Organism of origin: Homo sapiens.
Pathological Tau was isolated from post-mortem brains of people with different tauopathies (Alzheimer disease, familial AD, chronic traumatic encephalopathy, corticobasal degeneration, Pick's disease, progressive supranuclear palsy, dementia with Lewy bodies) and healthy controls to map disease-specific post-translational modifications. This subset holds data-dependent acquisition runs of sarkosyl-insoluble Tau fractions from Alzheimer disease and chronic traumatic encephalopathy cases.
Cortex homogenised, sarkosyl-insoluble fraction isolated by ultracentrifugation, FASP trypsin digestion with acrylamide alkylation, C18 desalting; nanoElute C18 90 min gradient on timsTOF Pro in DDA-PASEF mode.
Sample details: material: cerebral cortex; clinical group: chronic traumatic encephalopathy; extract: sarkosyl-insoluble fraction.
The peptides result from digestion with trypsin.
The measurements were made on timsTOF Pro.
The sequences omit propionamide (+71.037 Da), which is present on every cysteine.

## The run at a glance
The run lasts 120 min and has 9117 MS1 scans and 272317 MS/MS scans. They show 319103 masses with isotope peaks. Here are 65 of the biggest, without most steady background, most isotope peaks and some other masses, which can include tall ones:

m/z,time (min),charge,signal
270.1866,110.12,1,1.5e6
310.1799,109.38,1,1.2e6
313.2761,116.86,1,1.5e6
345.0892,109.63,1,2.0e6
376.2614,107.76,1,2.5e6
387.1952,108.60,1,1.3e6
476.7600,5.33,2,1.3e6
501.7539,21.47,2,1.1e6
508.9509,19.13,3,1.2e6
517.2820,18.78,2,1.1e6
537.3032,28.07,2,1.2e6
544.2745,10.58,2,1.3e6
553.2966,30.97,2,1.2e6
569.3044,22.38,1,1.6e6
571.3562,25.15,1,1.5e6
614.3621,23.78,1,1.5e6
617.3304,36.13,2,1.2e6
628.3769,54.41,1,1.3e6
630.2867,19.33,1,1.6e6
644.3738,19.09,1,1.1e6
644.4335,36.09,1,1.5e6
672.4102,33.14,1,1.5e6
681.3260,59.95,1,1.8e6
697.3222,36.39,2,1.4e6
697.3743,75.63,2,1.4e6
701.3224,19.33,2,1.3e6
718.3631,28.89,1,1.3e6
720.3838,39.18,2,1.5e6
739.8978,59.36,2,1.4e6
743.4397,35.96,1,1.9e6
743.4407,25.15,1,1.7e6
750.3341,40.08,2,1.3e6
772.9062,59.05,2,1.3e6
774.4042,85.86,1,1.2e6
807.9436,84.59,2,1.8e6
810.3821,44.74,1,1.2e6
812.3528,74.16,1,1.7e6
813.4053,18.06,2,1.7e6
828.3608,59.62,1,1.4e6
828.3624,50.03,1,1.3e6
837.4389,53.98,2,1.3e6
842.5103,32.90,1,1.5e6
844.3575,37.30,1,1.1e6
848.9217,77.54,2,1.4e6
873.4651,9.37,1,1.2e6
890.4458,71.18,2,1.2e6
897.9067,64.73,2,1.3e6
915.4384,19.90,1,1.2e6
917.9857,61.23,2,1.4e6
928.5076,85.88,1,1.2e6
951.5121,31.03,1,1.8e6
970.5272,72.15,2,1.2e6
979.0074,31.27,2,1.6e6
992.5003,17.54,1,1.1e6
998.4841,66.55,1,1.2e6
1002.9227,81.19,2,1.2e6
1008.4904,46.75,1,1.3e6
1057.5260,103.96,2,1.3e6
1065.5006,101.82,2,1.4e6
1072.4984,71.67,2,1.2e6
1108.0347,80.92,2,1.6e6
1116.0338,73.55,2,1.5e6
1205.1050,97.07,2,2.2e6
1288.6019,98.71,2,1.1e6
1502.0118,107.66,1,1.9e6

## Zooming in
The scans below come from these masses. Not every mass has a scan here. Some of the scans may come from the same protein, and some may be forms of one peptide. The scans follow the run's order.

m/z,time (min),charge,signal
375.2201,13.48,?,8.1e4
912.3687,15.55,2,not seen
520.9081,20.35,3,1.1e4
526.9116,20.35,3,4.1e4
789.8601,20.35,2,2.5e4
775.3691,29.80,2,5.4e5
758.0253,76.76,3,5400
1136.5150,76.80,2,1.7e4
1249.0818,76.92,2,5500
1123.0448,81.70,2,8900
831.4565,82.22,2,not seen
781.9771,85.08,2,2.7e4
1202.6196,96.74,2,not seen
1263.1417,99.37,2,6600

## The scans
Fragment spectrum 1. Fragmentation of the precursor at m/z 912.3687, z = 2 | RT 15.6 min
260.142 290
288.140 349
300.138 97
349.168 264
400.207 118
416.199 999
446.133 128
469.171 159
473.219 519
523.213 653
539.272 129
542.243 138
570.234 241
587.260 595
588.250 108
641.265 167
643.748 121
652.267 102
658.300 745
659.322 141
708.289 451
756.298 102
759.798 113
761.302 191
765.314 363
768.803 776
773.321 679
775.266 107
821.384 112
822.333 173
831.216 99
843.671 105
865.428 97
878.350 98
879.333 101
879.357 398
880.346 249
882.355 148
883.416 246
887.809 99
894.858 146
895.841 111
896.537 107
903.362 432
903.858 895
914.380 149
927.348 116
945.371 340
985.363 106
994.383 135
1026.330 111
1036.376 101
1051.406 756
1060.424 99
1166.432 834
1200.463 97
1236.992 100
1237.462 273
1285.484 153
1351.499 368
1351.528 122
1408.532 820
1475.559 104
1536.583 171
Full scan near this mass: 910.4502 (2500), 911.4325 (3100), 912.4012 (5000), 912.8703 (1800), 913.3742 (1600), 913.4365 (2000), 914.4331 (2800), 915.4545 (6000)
Peak assignments: 349.168: y2 +CR, 523.213: y3 +C, 708.289: y5 +GQ, 765.314: y6 +G, 822.333: y7 +G, 879.357: y8 +G, 994.383: y9 +D, 1051.406: y10 +G, 1166.432: y11 +D, 1237.462: y12 +A, 1351.499: y13 +N, 1408.532: y14 +G, 1536.583: y15 +Q, 768.803: y15²⁺, 288.140: b2 +CL, 416.199: b3 +Q, 473.219: b4 +G, 587.260: b5 +N, 658.300: b6 +A, 773.321: b7 +D, 945.371: b9 +GD, 1475.559: b15, 759.798: y15-H2O²⁺, 570.234: b5-NH3, 641.265: b6-NH3, 756.298: b7-NH3, 927.348: b9-H2O, 985.363: b10-NH3, 260.142: a2, 903.362: p-H2O²⁺, 903.858: p-NH3²⁺
Peptide call: CLQGNADGDGGGGQCCR (prob. 99%)
Source protein: Protocadherin gamma-C5 (PCDHGC5, Q9Y5F6)

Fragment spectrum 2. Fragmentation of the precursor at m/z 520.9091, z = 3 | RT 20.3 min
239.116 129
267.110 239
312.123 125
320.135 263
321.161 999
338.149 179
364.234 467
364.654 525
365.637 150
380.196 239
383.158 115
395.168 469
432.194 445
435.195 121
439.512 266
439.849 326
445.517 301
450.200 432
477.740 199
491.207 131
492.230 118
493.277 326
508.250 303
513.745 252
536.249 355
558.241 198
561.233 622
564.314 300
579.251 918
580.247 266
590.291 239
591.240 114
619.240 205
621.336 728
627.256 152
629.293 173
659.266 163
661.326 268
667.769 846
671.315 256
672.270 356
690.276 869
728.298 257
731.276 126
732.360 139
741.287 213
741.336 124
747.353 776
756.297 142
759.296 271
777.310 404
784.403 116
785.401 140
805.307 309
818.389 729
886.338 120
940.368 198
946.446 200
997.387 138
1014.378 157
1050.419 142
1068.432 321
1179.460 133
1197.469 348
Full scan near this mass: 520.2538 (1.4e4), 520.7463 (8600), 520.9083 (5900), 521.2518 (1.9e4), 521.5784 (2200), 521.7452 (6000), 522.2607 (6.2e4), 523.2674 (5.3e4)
Peak assignments: 321.161: y2 +CK, 450.200: y3 +E, 579.251: y4 +E, 690.276: y5 +E[Dehydrated], 777.310: y6 +S, 940.368: y7 +Y, 997.387: y8 +G, 1068.432: y9 +A, 1197.469: y10 +E, 667.769: y11²⁺ +H, 445.517: y11³⁺, 364.234: b3 +IIH, 493.277: b4 +E, 564.314: b5 +A, 621.336: b6 +G, 784.403: b7 +Y, 432.194: y3-H2O, 561.233: y4-H2O, 672.270: y5-H2O, 759.296: y6-H2O, 1050.419: y9-H2O, 1179.460: y10-H2O, 239.116: internal HE-CO, 267.110: internal HE, 380.196: internal IHE, 395.168: internal HEAG
Peptide call: IIHEAGYSE[Dehydrated]EECK (prob. 70%); alternatively IIHEAGYSEE[Dehydrated]ECK (prob. 15%)
The site of the modification is ambiguous.
Source protein: Guanine nucleotide-binding protein G(i) subunit alpha-1 (GNAI1, P63096)

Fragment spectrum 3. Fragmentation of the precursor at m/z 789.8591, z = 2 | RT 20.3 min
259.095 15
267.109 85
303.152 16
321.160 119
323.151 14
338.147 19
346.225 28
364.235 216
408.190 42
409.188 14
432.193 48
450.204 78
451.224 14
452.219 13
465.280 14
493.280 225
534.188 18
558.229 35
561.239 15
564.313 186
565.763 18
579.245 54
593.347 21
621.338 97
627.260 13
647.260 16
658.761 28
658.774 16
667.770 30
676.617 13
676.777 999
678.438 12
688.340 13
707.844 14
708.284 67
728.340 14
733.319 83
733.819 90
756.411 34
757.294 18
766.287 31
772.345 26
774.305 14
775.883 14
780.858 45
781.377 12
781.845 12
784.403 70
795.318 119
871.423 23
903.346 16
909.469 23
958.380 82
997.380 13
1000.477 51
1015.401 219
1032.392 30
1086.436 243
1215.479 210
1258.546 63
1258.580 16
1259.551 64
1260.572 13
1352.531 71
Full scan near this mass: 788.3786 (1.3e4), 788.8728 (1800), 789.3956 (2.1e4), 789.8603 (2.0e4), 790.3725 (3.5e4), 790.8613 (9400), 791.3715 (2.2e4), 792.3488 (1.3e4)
Peak assignments: 321.160: y2 +CK, 450.204: y3 +E, 579.245: y4 +E, 708.284: y5 +E, 795.318: y6 +S, 958.380: y7 +Y, 1015.401: y8 +G, 1086.436: y9 +A, 1215.479: y10 +E, 1352.531: y11 +H, 676.777: y11²⁺, 733.319: y12²⁺ +I, 364.235: b3 +IIH, 493.280: b4 +E, 564.313: b5 +A, 621.338: b6 +G, 784.403: b7 +Y, 871.423: b8 +S, 1000.477: b9 +E, 1258.546: b11 +EE, 432.193: y3-H2O, 561.239: y4-H2O, 997.380: y8-H2O, 667.770: y11-H2O²⁺, 346.225: b3-H2O, 465.280: a4, 780.858: p-H2O²⁺, 267.109: internal HE, 338.147: internal HEA, 733.819: y12²⁺ isotope, 1259.551: b11 isotope
Peptide call: IIHEAGYSEEECK (prob. 99%)
Source protein: Guanine nucleotide-binding protein G(i) subunit alpha-1 (GNAI1, P63096)

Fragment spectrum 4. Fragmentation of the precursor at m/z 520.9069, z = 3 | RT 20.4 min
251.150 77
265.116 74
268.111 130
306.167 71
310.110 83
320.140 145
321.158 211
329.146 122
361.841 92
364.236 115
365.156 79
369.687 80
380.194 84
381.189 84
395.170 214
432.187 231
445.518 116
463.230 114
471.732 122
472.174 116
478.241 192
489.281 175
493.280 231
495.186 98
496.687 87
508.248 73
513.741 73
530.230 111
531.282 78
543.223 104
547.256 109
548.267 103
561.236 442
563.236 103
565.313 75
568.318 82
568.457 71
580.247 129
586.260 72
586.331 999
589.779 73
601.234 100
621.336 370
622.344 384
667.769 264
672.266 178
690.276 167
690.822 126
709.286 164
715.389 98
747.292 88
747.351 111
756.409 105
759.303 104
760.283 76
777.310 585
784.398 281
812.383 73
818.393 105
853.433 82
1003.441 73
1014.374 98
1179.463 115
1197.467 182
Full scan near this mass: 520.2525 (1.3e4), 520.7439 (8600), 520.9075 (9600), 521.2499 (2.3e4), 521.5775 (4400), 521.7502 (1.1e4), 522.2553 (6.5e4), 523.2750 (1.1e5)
Compared with scan 3, this peptide measures about 18.00 Da lighter. Recurring here: scan 3's b3, b4, b6, b7 and y2. Shifted by that mass, divided by the ion's charge: scan 3's y4 to 561.236, y5 to 690.276, y6 to 777.310, y10 to 1197.467, y11²⁺ to 667.769.
Peak assignments: 321.158: y2 +CK, 432.187: y3 +E[Dehydrated], 561.236: y4 +E, 690.276: y5 +E, 777.310: y6 +S, 1197.467: y10, 667.769: y11²⁺ +H, 445.518: y11³⁺, 364.236: b3 +IIH, 493.280: b4 +E, 621.336: b6 +AG, 784.398: b7 +Y, 543.223: y4-H2O, 672.266: y5-H2O, 759.303: y6-H2O, 760.283: y6-NH3, 1179.463: y10-H2O, 853.433: b8-H2O, 756.409: a7, 380.194: internal IHE, 395.170: internal HEAG
Peptide call: IIHEAGYSEEE[Dehydrated]CK (prob. 60%); alternatively IIHEAGYSEE[Dehydrated]ECK (prob. 25%)
The site of the modification is ambiguous.
Source protein: Guanine nucleotide-binding protein G(i) subunit alpha-1 (GNAI1, P63096)

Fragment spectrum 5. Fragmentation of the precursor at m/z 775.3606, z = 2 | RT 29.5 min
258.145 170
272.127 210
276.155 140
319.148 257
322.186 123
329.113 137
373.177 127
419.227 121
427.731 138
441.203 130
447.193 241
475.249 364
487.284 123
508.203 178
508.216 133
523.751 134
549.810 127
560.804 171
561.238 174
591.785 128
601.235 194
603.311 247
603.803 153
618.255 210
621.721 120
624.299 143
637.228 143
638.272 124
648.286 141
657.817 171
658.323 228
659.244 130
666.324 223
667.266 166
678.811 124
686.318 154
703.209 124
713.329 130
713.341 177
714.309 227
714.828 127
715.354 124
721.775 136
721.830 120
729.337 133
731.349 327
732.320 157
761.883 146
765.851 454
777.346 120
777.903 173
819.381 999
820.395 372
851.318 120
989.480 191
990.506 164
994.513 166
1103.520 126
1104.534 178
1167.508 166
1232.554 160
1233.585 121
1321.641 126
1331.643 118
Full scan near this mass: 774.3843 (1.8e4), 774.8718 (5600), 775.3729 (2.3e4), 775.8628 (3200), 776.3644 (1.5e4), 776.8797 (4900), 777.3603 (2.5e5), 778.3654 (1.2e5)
Peak assignments: 475.249: y4, 603.311: y5 +Q, 819.381: y7 +SE, 989.480: y9 +GL, 1103.520: y10 +N, 1232.554: y11 +E, 1331.643: y12 +V, 666.324: y12²⁺, 447.193: b4, 561.238: b5 +N, 618.255: b6 +G, 731.349: b7 +L, 258.145: y2-NH3, 657.817: y12-NH3²⁺, 601.235: b6-NH3, 713.329: b7-H2O, 714.309: b7-NH3, 658.323: y12-NH3²⁺ isotope
Peptide call: SMVENGLSEQEAQK (prob. 99%)
Source protein: NAD-dependent malic enzyme, mitochondrial (ME2, P23368)

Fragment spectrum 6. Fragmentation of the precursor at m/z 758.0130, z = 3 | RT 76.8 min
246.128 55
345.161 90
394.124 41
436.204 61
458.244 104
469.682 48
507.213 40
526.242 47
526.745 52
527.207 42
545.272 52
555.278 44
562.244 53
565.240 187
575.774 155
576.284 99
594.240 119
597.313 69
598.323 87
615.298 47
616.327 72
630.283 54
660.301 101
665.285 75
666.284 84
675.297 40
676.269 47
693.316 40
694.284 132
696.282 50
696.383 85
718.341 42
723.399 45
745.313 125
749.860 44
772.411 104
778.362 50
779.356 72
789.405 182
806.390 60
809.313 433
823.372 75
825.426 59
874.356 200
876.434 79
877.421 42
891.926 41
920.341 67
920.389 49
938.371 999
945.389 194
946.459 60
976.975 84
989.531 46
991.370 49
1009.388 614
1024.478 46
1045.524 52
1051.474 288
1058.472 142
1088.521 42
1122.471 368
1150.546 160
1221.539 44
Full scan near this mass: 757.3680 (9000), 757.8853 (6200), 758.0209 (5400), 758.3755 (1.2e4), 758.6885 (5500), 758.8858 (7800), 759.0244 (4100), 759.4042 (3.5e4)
Peak assignments: 436.204: y3 +M[Oxidation]NR, 565.240: y4 +E, 694.284: y5 +E, 809.313: y6 +D, 469.682: y7²⁺ +E, 1009.388: y8 +A, 1122.471: y9 +L, 1221.539: y10 +V, 345.161: b3 +CVA, 458.244: b4 +L, 545.272: b5 +S, 660.301: b6 +D, 823.372: b7 +Y, 1051.474: b9 +DL, 1150.546: b10 +V, 630.283: y5-CH4SO, 676.269: y5-H2O, 745.313: y6-CH4SO, 874.356: y7-CH4SO, 920.341: y7-H2O, 945.389: y8-CH4SO, 991.370: y8-H2O, 1058.472: y9-CH4SO, 920.389: b8-H2O, 246.128: a2, 394.124: internal DYD, 507.213: internal DYDL
Peptide call: CVALSDYDLVLAEDEEM[Oxidation]NR (prob. 99%)
Source protein: Guanine nucleotide-binding protein G(i) subunit alpha-1 (GNAI1, P63096) (or a close relative)

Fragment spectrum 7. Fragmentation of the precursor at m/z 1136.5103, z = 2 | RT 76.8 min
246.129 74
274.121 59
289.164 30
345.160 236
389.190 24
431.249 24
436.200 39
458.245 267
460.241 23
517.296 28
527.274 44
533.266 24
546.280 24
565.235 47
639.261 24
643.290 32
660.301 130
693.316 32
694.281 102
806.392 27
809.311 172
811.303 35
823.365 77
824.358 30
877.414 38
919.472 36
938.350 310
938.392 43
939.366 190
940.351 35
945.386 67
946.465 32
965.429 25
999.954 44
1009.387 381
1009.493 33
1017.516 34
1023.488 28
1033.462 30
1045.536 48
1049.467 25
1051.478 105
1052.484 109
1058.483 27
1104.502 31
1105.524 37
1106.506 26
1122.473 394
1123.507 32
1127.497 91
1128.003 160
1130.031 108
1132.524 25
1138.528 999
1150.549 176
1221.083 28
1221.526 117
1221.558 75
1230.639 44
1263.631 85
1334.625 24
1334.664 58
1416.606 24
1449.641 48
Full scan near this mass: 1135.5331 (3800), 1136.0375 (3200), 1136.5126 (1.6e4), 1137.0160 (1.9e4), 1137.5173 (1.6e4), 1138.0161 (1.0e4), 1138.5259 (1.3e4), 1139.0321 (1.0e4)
The same neutral mass as scan 6, in a different charge state and at about the same time. The peaks in common include that scan's b10, y3, y4, y5, y6, y8, y9 and y10.
Peak assignments: 289.164: y2 +NR, 436.200: y3 +M[Oxidation], 565.235: y4 +E, 694.281: y5 +E, 809.311: y6 +D, 938.350: y7 +E, 1009.387: y8 +A, 1122.473: y9 +L, 1221.526: y10 +V, 1334.625: y11 +L, 1449.641: y12 +D, 999.954: y17²⁺, 274.121: b2 +CV, 345.160: b3 +A, 458.245: b4 +L, 660.301: b6 +SD, 823.365: b7 +Y, 938.392: b8 +D, 1051.478: b9 +L, 1150.549: b10 +V, 1263.631: b11 +L, 1334.664: b12 +A, 945.386: y8-CH4SO, 1033.462: b9-H2O, 1132.524: b10-H2O, 246.129: a2, 1023.488: a9, 1104.502: p-CH4SO²⁺, 1127.497: p-H2O²⁺, 1128.003: p-NH3²⁺, 1052.484: b9 isotope
Peptide call: CVALSDYDLVLAEDEEM[Oxidation]NR (prob. 99%)
Source protein: Guanine nucleotide-binding protein G(i) subunit alpha-1 (GNAI1, P63096) (or a close relative)

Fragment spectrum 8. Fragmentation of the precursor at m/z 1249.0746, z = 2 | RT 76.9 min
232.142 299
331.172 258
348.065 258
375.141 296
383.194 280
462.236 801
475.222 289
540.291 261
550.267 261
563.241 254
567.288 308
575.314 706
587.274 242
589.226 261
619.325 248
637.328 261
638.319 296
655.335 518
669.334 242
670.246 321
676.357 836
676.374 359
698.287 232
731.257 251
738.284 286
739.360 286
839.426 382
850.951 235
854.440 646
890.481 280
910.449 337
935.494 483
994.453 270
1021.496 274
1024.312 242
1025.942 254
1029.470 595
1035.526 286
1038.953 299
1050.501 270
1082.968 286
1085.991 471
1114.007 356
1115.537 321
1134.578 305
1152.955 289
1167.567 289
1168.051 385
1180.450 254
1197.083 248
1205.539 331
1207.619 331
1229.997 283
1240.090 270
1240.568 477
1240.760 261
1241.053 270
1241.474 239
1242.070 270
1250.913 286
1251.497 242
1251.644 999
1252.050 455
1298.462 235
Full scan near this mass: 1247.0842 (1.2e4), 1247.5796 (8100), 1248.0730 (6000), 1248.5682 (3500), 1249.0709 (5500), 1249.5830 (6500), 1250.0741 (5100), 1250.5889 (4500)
Peak assignments: 232.142: y2 +GR, 462.236: y4 +TE, 575.314: y5 +L, 676.357: y6 +T, 839.426: y7 +Y, 910.449: y8 +A, 655.335: b7, 854.440: b9 +QA, 1021.496: y9-H2O, 567.288: b6-NH3, 637.328: b7-H2O, 638.319: b7-NH3, 1240.090: p-H2O²⁺, 1240.568: p-NH3²⁺
Peptide call: ALSNPTAQAECTAEEAYTLTEGR (prob. 90%)
Source protein: NAD-dependent malic enzyme, mitochondrial (ME2, P23368)

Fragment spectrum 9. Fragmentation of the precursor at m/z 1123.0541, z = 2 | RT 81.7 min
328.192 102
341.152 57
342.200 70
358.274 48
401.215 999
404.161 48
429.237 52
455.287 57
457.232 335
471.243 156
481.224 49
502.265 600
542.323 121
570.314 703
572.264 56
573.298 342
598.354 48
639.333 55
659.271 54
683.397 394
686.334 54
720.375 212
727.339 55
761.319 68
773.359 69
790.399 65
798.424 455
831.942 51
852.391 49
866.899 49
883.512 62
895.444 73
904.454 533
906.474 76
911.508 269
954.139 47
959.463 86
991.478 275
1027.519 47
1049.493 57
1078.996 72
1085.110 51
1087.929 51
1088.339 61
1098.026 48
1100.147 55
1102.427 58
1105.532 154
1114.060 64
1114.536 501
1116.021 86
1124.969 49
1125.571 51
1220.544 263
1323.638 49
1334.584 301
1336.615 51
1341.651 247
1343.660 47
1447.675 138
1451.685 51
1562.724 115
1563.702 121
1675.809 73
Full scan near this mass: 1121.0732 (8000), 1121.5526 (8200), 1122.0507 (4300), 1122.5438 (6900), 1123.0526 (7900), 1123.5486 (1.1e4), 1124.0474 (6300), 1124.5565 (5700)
Peak assignments: 401.215: y3 +PER, 502.265: y4 +T, 573.298: y5 +A, 720.375: y6 +F, 904.454: y8 +PS, 991.478: y9 +S, 1105.532: y10 +N, 1220.544: y11 +D, 1334.584: y12 +N, 1447.675: y13 +L, 1562.724: y14 +D, 1675.809: y15 +L, 959.463: y17²⁺ +EI, 328.192: b3 +VEV, 457.232: b4 +E, 570.314: b5 +I, 683.397: b6 +L, 798.424: b7 +D, 911.508: b8 +L, 1341.651: b12, 773.359: y14-NH3²⁺, 1323.638: b12-H2O, 429.237: a4, 542.323: a5, 883.512: a8, 1114.060: p-H2O²⁺, 1114.536: p-NH3²⁺, 342.200: internal VEI, 455.287: internal VEIL, 471.243: internal EVEI
Peptide call: VEVEILDLNDNSPSFATPER (prob. 99%)
Source protein: Protocadherin gamma-C5 (PCDHGC5, Q9Y5F6)

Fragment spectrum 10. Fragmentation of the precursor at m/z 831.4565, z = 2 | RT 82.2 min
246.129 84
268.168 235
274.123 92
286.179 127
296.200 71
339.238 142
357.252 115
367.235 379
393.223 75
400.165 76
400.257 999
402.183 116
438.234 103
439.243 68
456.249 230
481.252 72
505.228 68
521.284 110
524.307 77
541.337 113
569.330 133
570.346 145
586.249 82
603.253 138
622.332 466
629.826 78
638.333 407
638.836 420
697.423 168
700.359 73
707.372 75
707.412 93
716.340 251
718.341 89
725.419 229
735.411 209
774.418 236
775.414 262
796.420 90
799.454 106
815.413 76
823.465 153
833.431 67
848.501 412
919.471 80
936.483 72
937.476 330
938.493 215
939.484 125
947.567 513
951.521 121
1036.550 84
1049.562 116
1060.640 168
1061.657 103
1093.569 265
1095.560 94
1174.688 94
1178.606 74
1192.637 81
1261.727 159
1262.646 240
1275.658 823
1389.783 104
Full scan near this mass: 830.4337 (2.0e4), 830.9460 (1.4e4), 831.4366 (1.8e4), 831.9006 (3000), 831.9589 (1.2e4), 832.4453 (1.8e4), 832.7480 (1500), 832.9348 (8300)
Peak assignments: 400.257: y4, 774.418: y8, 937.476: y9 +Y, 1036.550: y10 +V, 1093.569: y11 +G, 456.249: b5, 569.330: b6 +L, 725.419: b8 +GV, 1262.646: b13, 286.179: y3-NH3, 438.234: b5-H2O, 707.412: b8-H2O, 541.337: a6, 697.423: a8, 799.454: p-CH4SO²⁺, 367.235: internal GIPV
Peptide call: LGLGDLGVYGM[Oxidation]GIPVGK (prob. 90%)
Source protein: NAD-dependent malic enzyme, mitochondrial (ME2, P23368)

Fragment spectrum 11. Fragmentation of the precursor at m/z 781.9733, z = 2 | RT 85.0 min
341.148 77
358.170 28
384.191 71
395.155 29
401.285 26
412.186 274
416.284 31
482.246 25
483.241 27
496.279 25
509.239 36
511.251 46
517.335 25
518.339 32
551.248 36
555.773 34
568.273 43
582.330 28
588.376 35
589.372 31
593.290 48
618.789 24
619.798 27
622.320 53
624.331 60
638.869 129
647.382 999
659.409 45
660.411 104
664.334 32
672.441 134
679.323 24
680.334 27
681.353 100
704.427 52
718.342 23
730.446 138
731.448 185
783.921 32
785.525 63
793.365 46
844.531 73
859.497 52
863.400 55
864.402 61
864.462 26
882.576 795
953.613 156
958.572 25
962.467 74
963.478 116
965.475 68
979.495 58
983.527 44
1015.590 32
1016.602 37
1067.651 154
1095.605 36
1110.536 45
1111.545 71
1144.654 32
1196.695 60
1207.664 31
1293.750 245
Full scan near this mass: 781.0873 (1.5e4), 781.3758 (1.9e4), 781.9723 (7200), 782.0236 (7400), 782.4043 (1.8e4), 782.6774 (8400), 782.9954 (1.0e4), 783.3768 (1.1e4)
Peak assignments: 401.285: y3 +LLR, 672.441: y6 +GTL, 785.525: y7 +I, 882.576: y8 +P, 953.613: y9 +A, 1067.651: y10 +N, 1196.695: y11 +E, 1293.750: y12 +P, 647.382: y12²⁺, 496.279: b5, 681.353: b7 +NA, 638.869: y12-NH3²⁺, 593.290: b6-NH3, 664.334: b7-NH3, 1144.654: b12-H2O, 622.320: internal PENAPI
Peptide call: VGIPENAPIGTLLLR (prob. 99%)
Source protein: Protocadherin gamma-C5 (PCDHGC5, Q9Y5F6)

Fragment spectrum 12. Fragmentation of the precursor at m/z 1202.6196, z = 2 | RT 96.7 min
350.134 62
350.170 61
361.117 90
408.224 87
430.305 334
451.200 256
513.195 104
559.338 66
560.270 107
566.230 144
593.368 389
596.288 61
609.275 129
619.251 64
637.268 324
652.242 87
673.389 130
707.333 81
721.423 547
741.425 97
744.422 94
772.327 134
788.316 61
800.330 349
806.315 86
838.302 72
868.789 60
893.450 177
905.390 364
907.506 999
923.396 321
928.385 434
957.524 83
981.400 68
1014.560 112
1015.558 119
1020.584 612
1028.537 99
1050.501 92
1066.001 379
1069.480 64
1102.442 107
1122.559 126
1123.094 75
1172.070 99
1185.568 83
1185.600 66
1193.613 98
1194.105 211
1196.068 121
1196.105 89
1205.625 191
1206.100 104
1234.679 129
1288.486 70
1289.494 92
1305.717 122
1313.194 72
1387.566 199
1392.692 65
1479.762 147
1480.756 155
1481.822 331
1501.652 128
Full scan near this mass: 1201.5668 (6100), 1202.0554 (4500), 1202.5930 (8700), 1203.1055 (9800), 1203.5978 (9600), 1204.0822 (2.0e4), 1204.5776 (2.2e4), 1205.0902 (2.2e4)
Peak assignments: 430.305: y4, 673.389: y6 +QD, 744.422: y7 +A, 957.524: y9 +NV, 1014.560: y10 +G, 1481.822: y15, 741.425: y15²⁺, 350.170: b3 +YSV, 707.333: b6 +VEE, 923.396: b8 +SE, 560.270: b5-H2O, 905.390: b8-H2O, 1193.613: p-H2O²⁺, 1194.105: p-NH3²⁺, 1015.558: y10 isotope
Peptide call: YSVVEESEPGTLVGNVAQDLGLK (prob. 90%)
Source protein: Protocadherin gamma-C5 (PCDHGC5, Q9Y5F6)

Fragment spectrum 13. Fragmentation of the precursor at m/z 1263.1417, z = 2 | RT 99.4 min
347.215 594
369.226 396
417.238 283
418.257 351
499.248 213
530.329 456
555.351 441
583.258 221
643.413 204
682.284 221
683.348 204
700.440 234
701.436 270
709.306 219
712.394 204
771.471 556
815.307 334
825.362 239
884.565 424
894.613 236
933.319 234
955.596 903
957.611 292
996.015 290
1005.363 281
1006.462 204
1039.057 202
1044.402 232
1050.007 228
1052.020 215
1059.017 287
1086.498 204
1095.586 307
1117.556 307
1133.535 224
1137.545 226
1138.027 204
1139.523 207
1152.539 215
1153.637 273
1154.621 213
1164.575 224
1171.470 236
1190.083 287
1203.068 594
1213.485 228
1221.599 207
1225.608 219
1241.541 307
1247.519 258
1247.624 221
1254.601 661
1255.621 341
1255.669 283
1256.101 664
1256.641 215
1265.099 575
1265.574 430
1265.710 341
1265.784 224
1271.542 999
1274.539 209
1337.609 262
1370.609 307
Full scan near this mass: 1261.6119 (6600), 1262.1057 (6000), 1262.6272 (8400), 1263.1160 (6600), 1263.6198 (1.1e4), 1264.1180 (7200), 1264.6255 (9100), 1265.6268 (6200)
Peak assignments: 417.238: y4, 530.329: y5 +L, 643.413: y6 +L, 700.440: y7 +G, 771.471: y8 +A, 884.565: y9 +L, 955.596: y10 +A, 815.307: b6, 1171.470: b9 +DIQ, 1254.601: p-NH3²⁺
Peptide call: YCTFNDDIQGTAAVALAGLLAAQK (prob. 90%)
Source protein: NAD-dependent malic enzyme, mitochondrial (ME2, P23368)

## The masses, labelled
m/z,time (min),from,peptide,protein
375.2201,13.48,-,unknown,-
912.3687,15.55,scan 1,CLQGNADGDGGGGQCCR,PCDHGC5
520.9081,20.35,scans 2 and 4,IIHEAGYSE[Dehydrated]EECK (site uncertain),GNAI1
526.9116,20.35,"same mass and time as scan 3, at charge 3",IIHEAGYSEEECK,GNAI1
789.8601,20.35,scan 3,IIHEAGYSEEECK,GNAI1
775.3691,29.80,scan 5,SMVENGLSEQEAQK,ME2
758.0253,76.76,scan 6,CVALSDYDLVLAEDEEM[Oxidation]NR,GNAI1 (or a close relative)
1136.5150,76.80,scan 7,CVALSDYDLVLAEDEEM[Oxidation]NR,GNAI1 (or a close relative)
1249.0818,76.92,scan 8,ALSNPTAQAECTAEEAYTLTEGR,ME2
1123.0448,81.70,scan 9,VEVEILDLNDNSPSFATPER,PCDHGC5
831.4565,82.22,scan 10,LGLGDLGVYGM[Oxidation]GIPVGK,ME2
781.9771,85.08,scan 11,VGIPENAPIGTLLLR,PCDHGC5
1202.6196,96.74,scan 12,YSVVEESEPGTLVGNVAQDLGLK,PCDHGC5
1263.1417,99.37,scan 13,YCTFNDDIQGTAAVALAGLLAAQK,ME2

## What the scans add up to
- Scans 1, 9, 11 and 12: 4 peptides of Protocadherin gamma-C5 (PCDHGC5, Q9Y5F6). These scans cover residues 33-55, 119-138, 249-263 and 716-732 of its 944 residues.
- Scans 2, 3, 4, 6 and 7: 2 peptides of Guanine nucleotide-binding protein G(i) subunit alpha-1 (GNAI1, P63096). These scans cover residues 55-67 and 224-242 of its 354 residues. 1 of the peptides could also come from a close relative.
- Scans 5, 8, 10 and 13: 4 peptides of NAD-dependent malic enzyme, mitochondrial (ME2, P23368). These scans cover residues 167-183, 273-296, 326-339 and 418-440 of its 584 residues.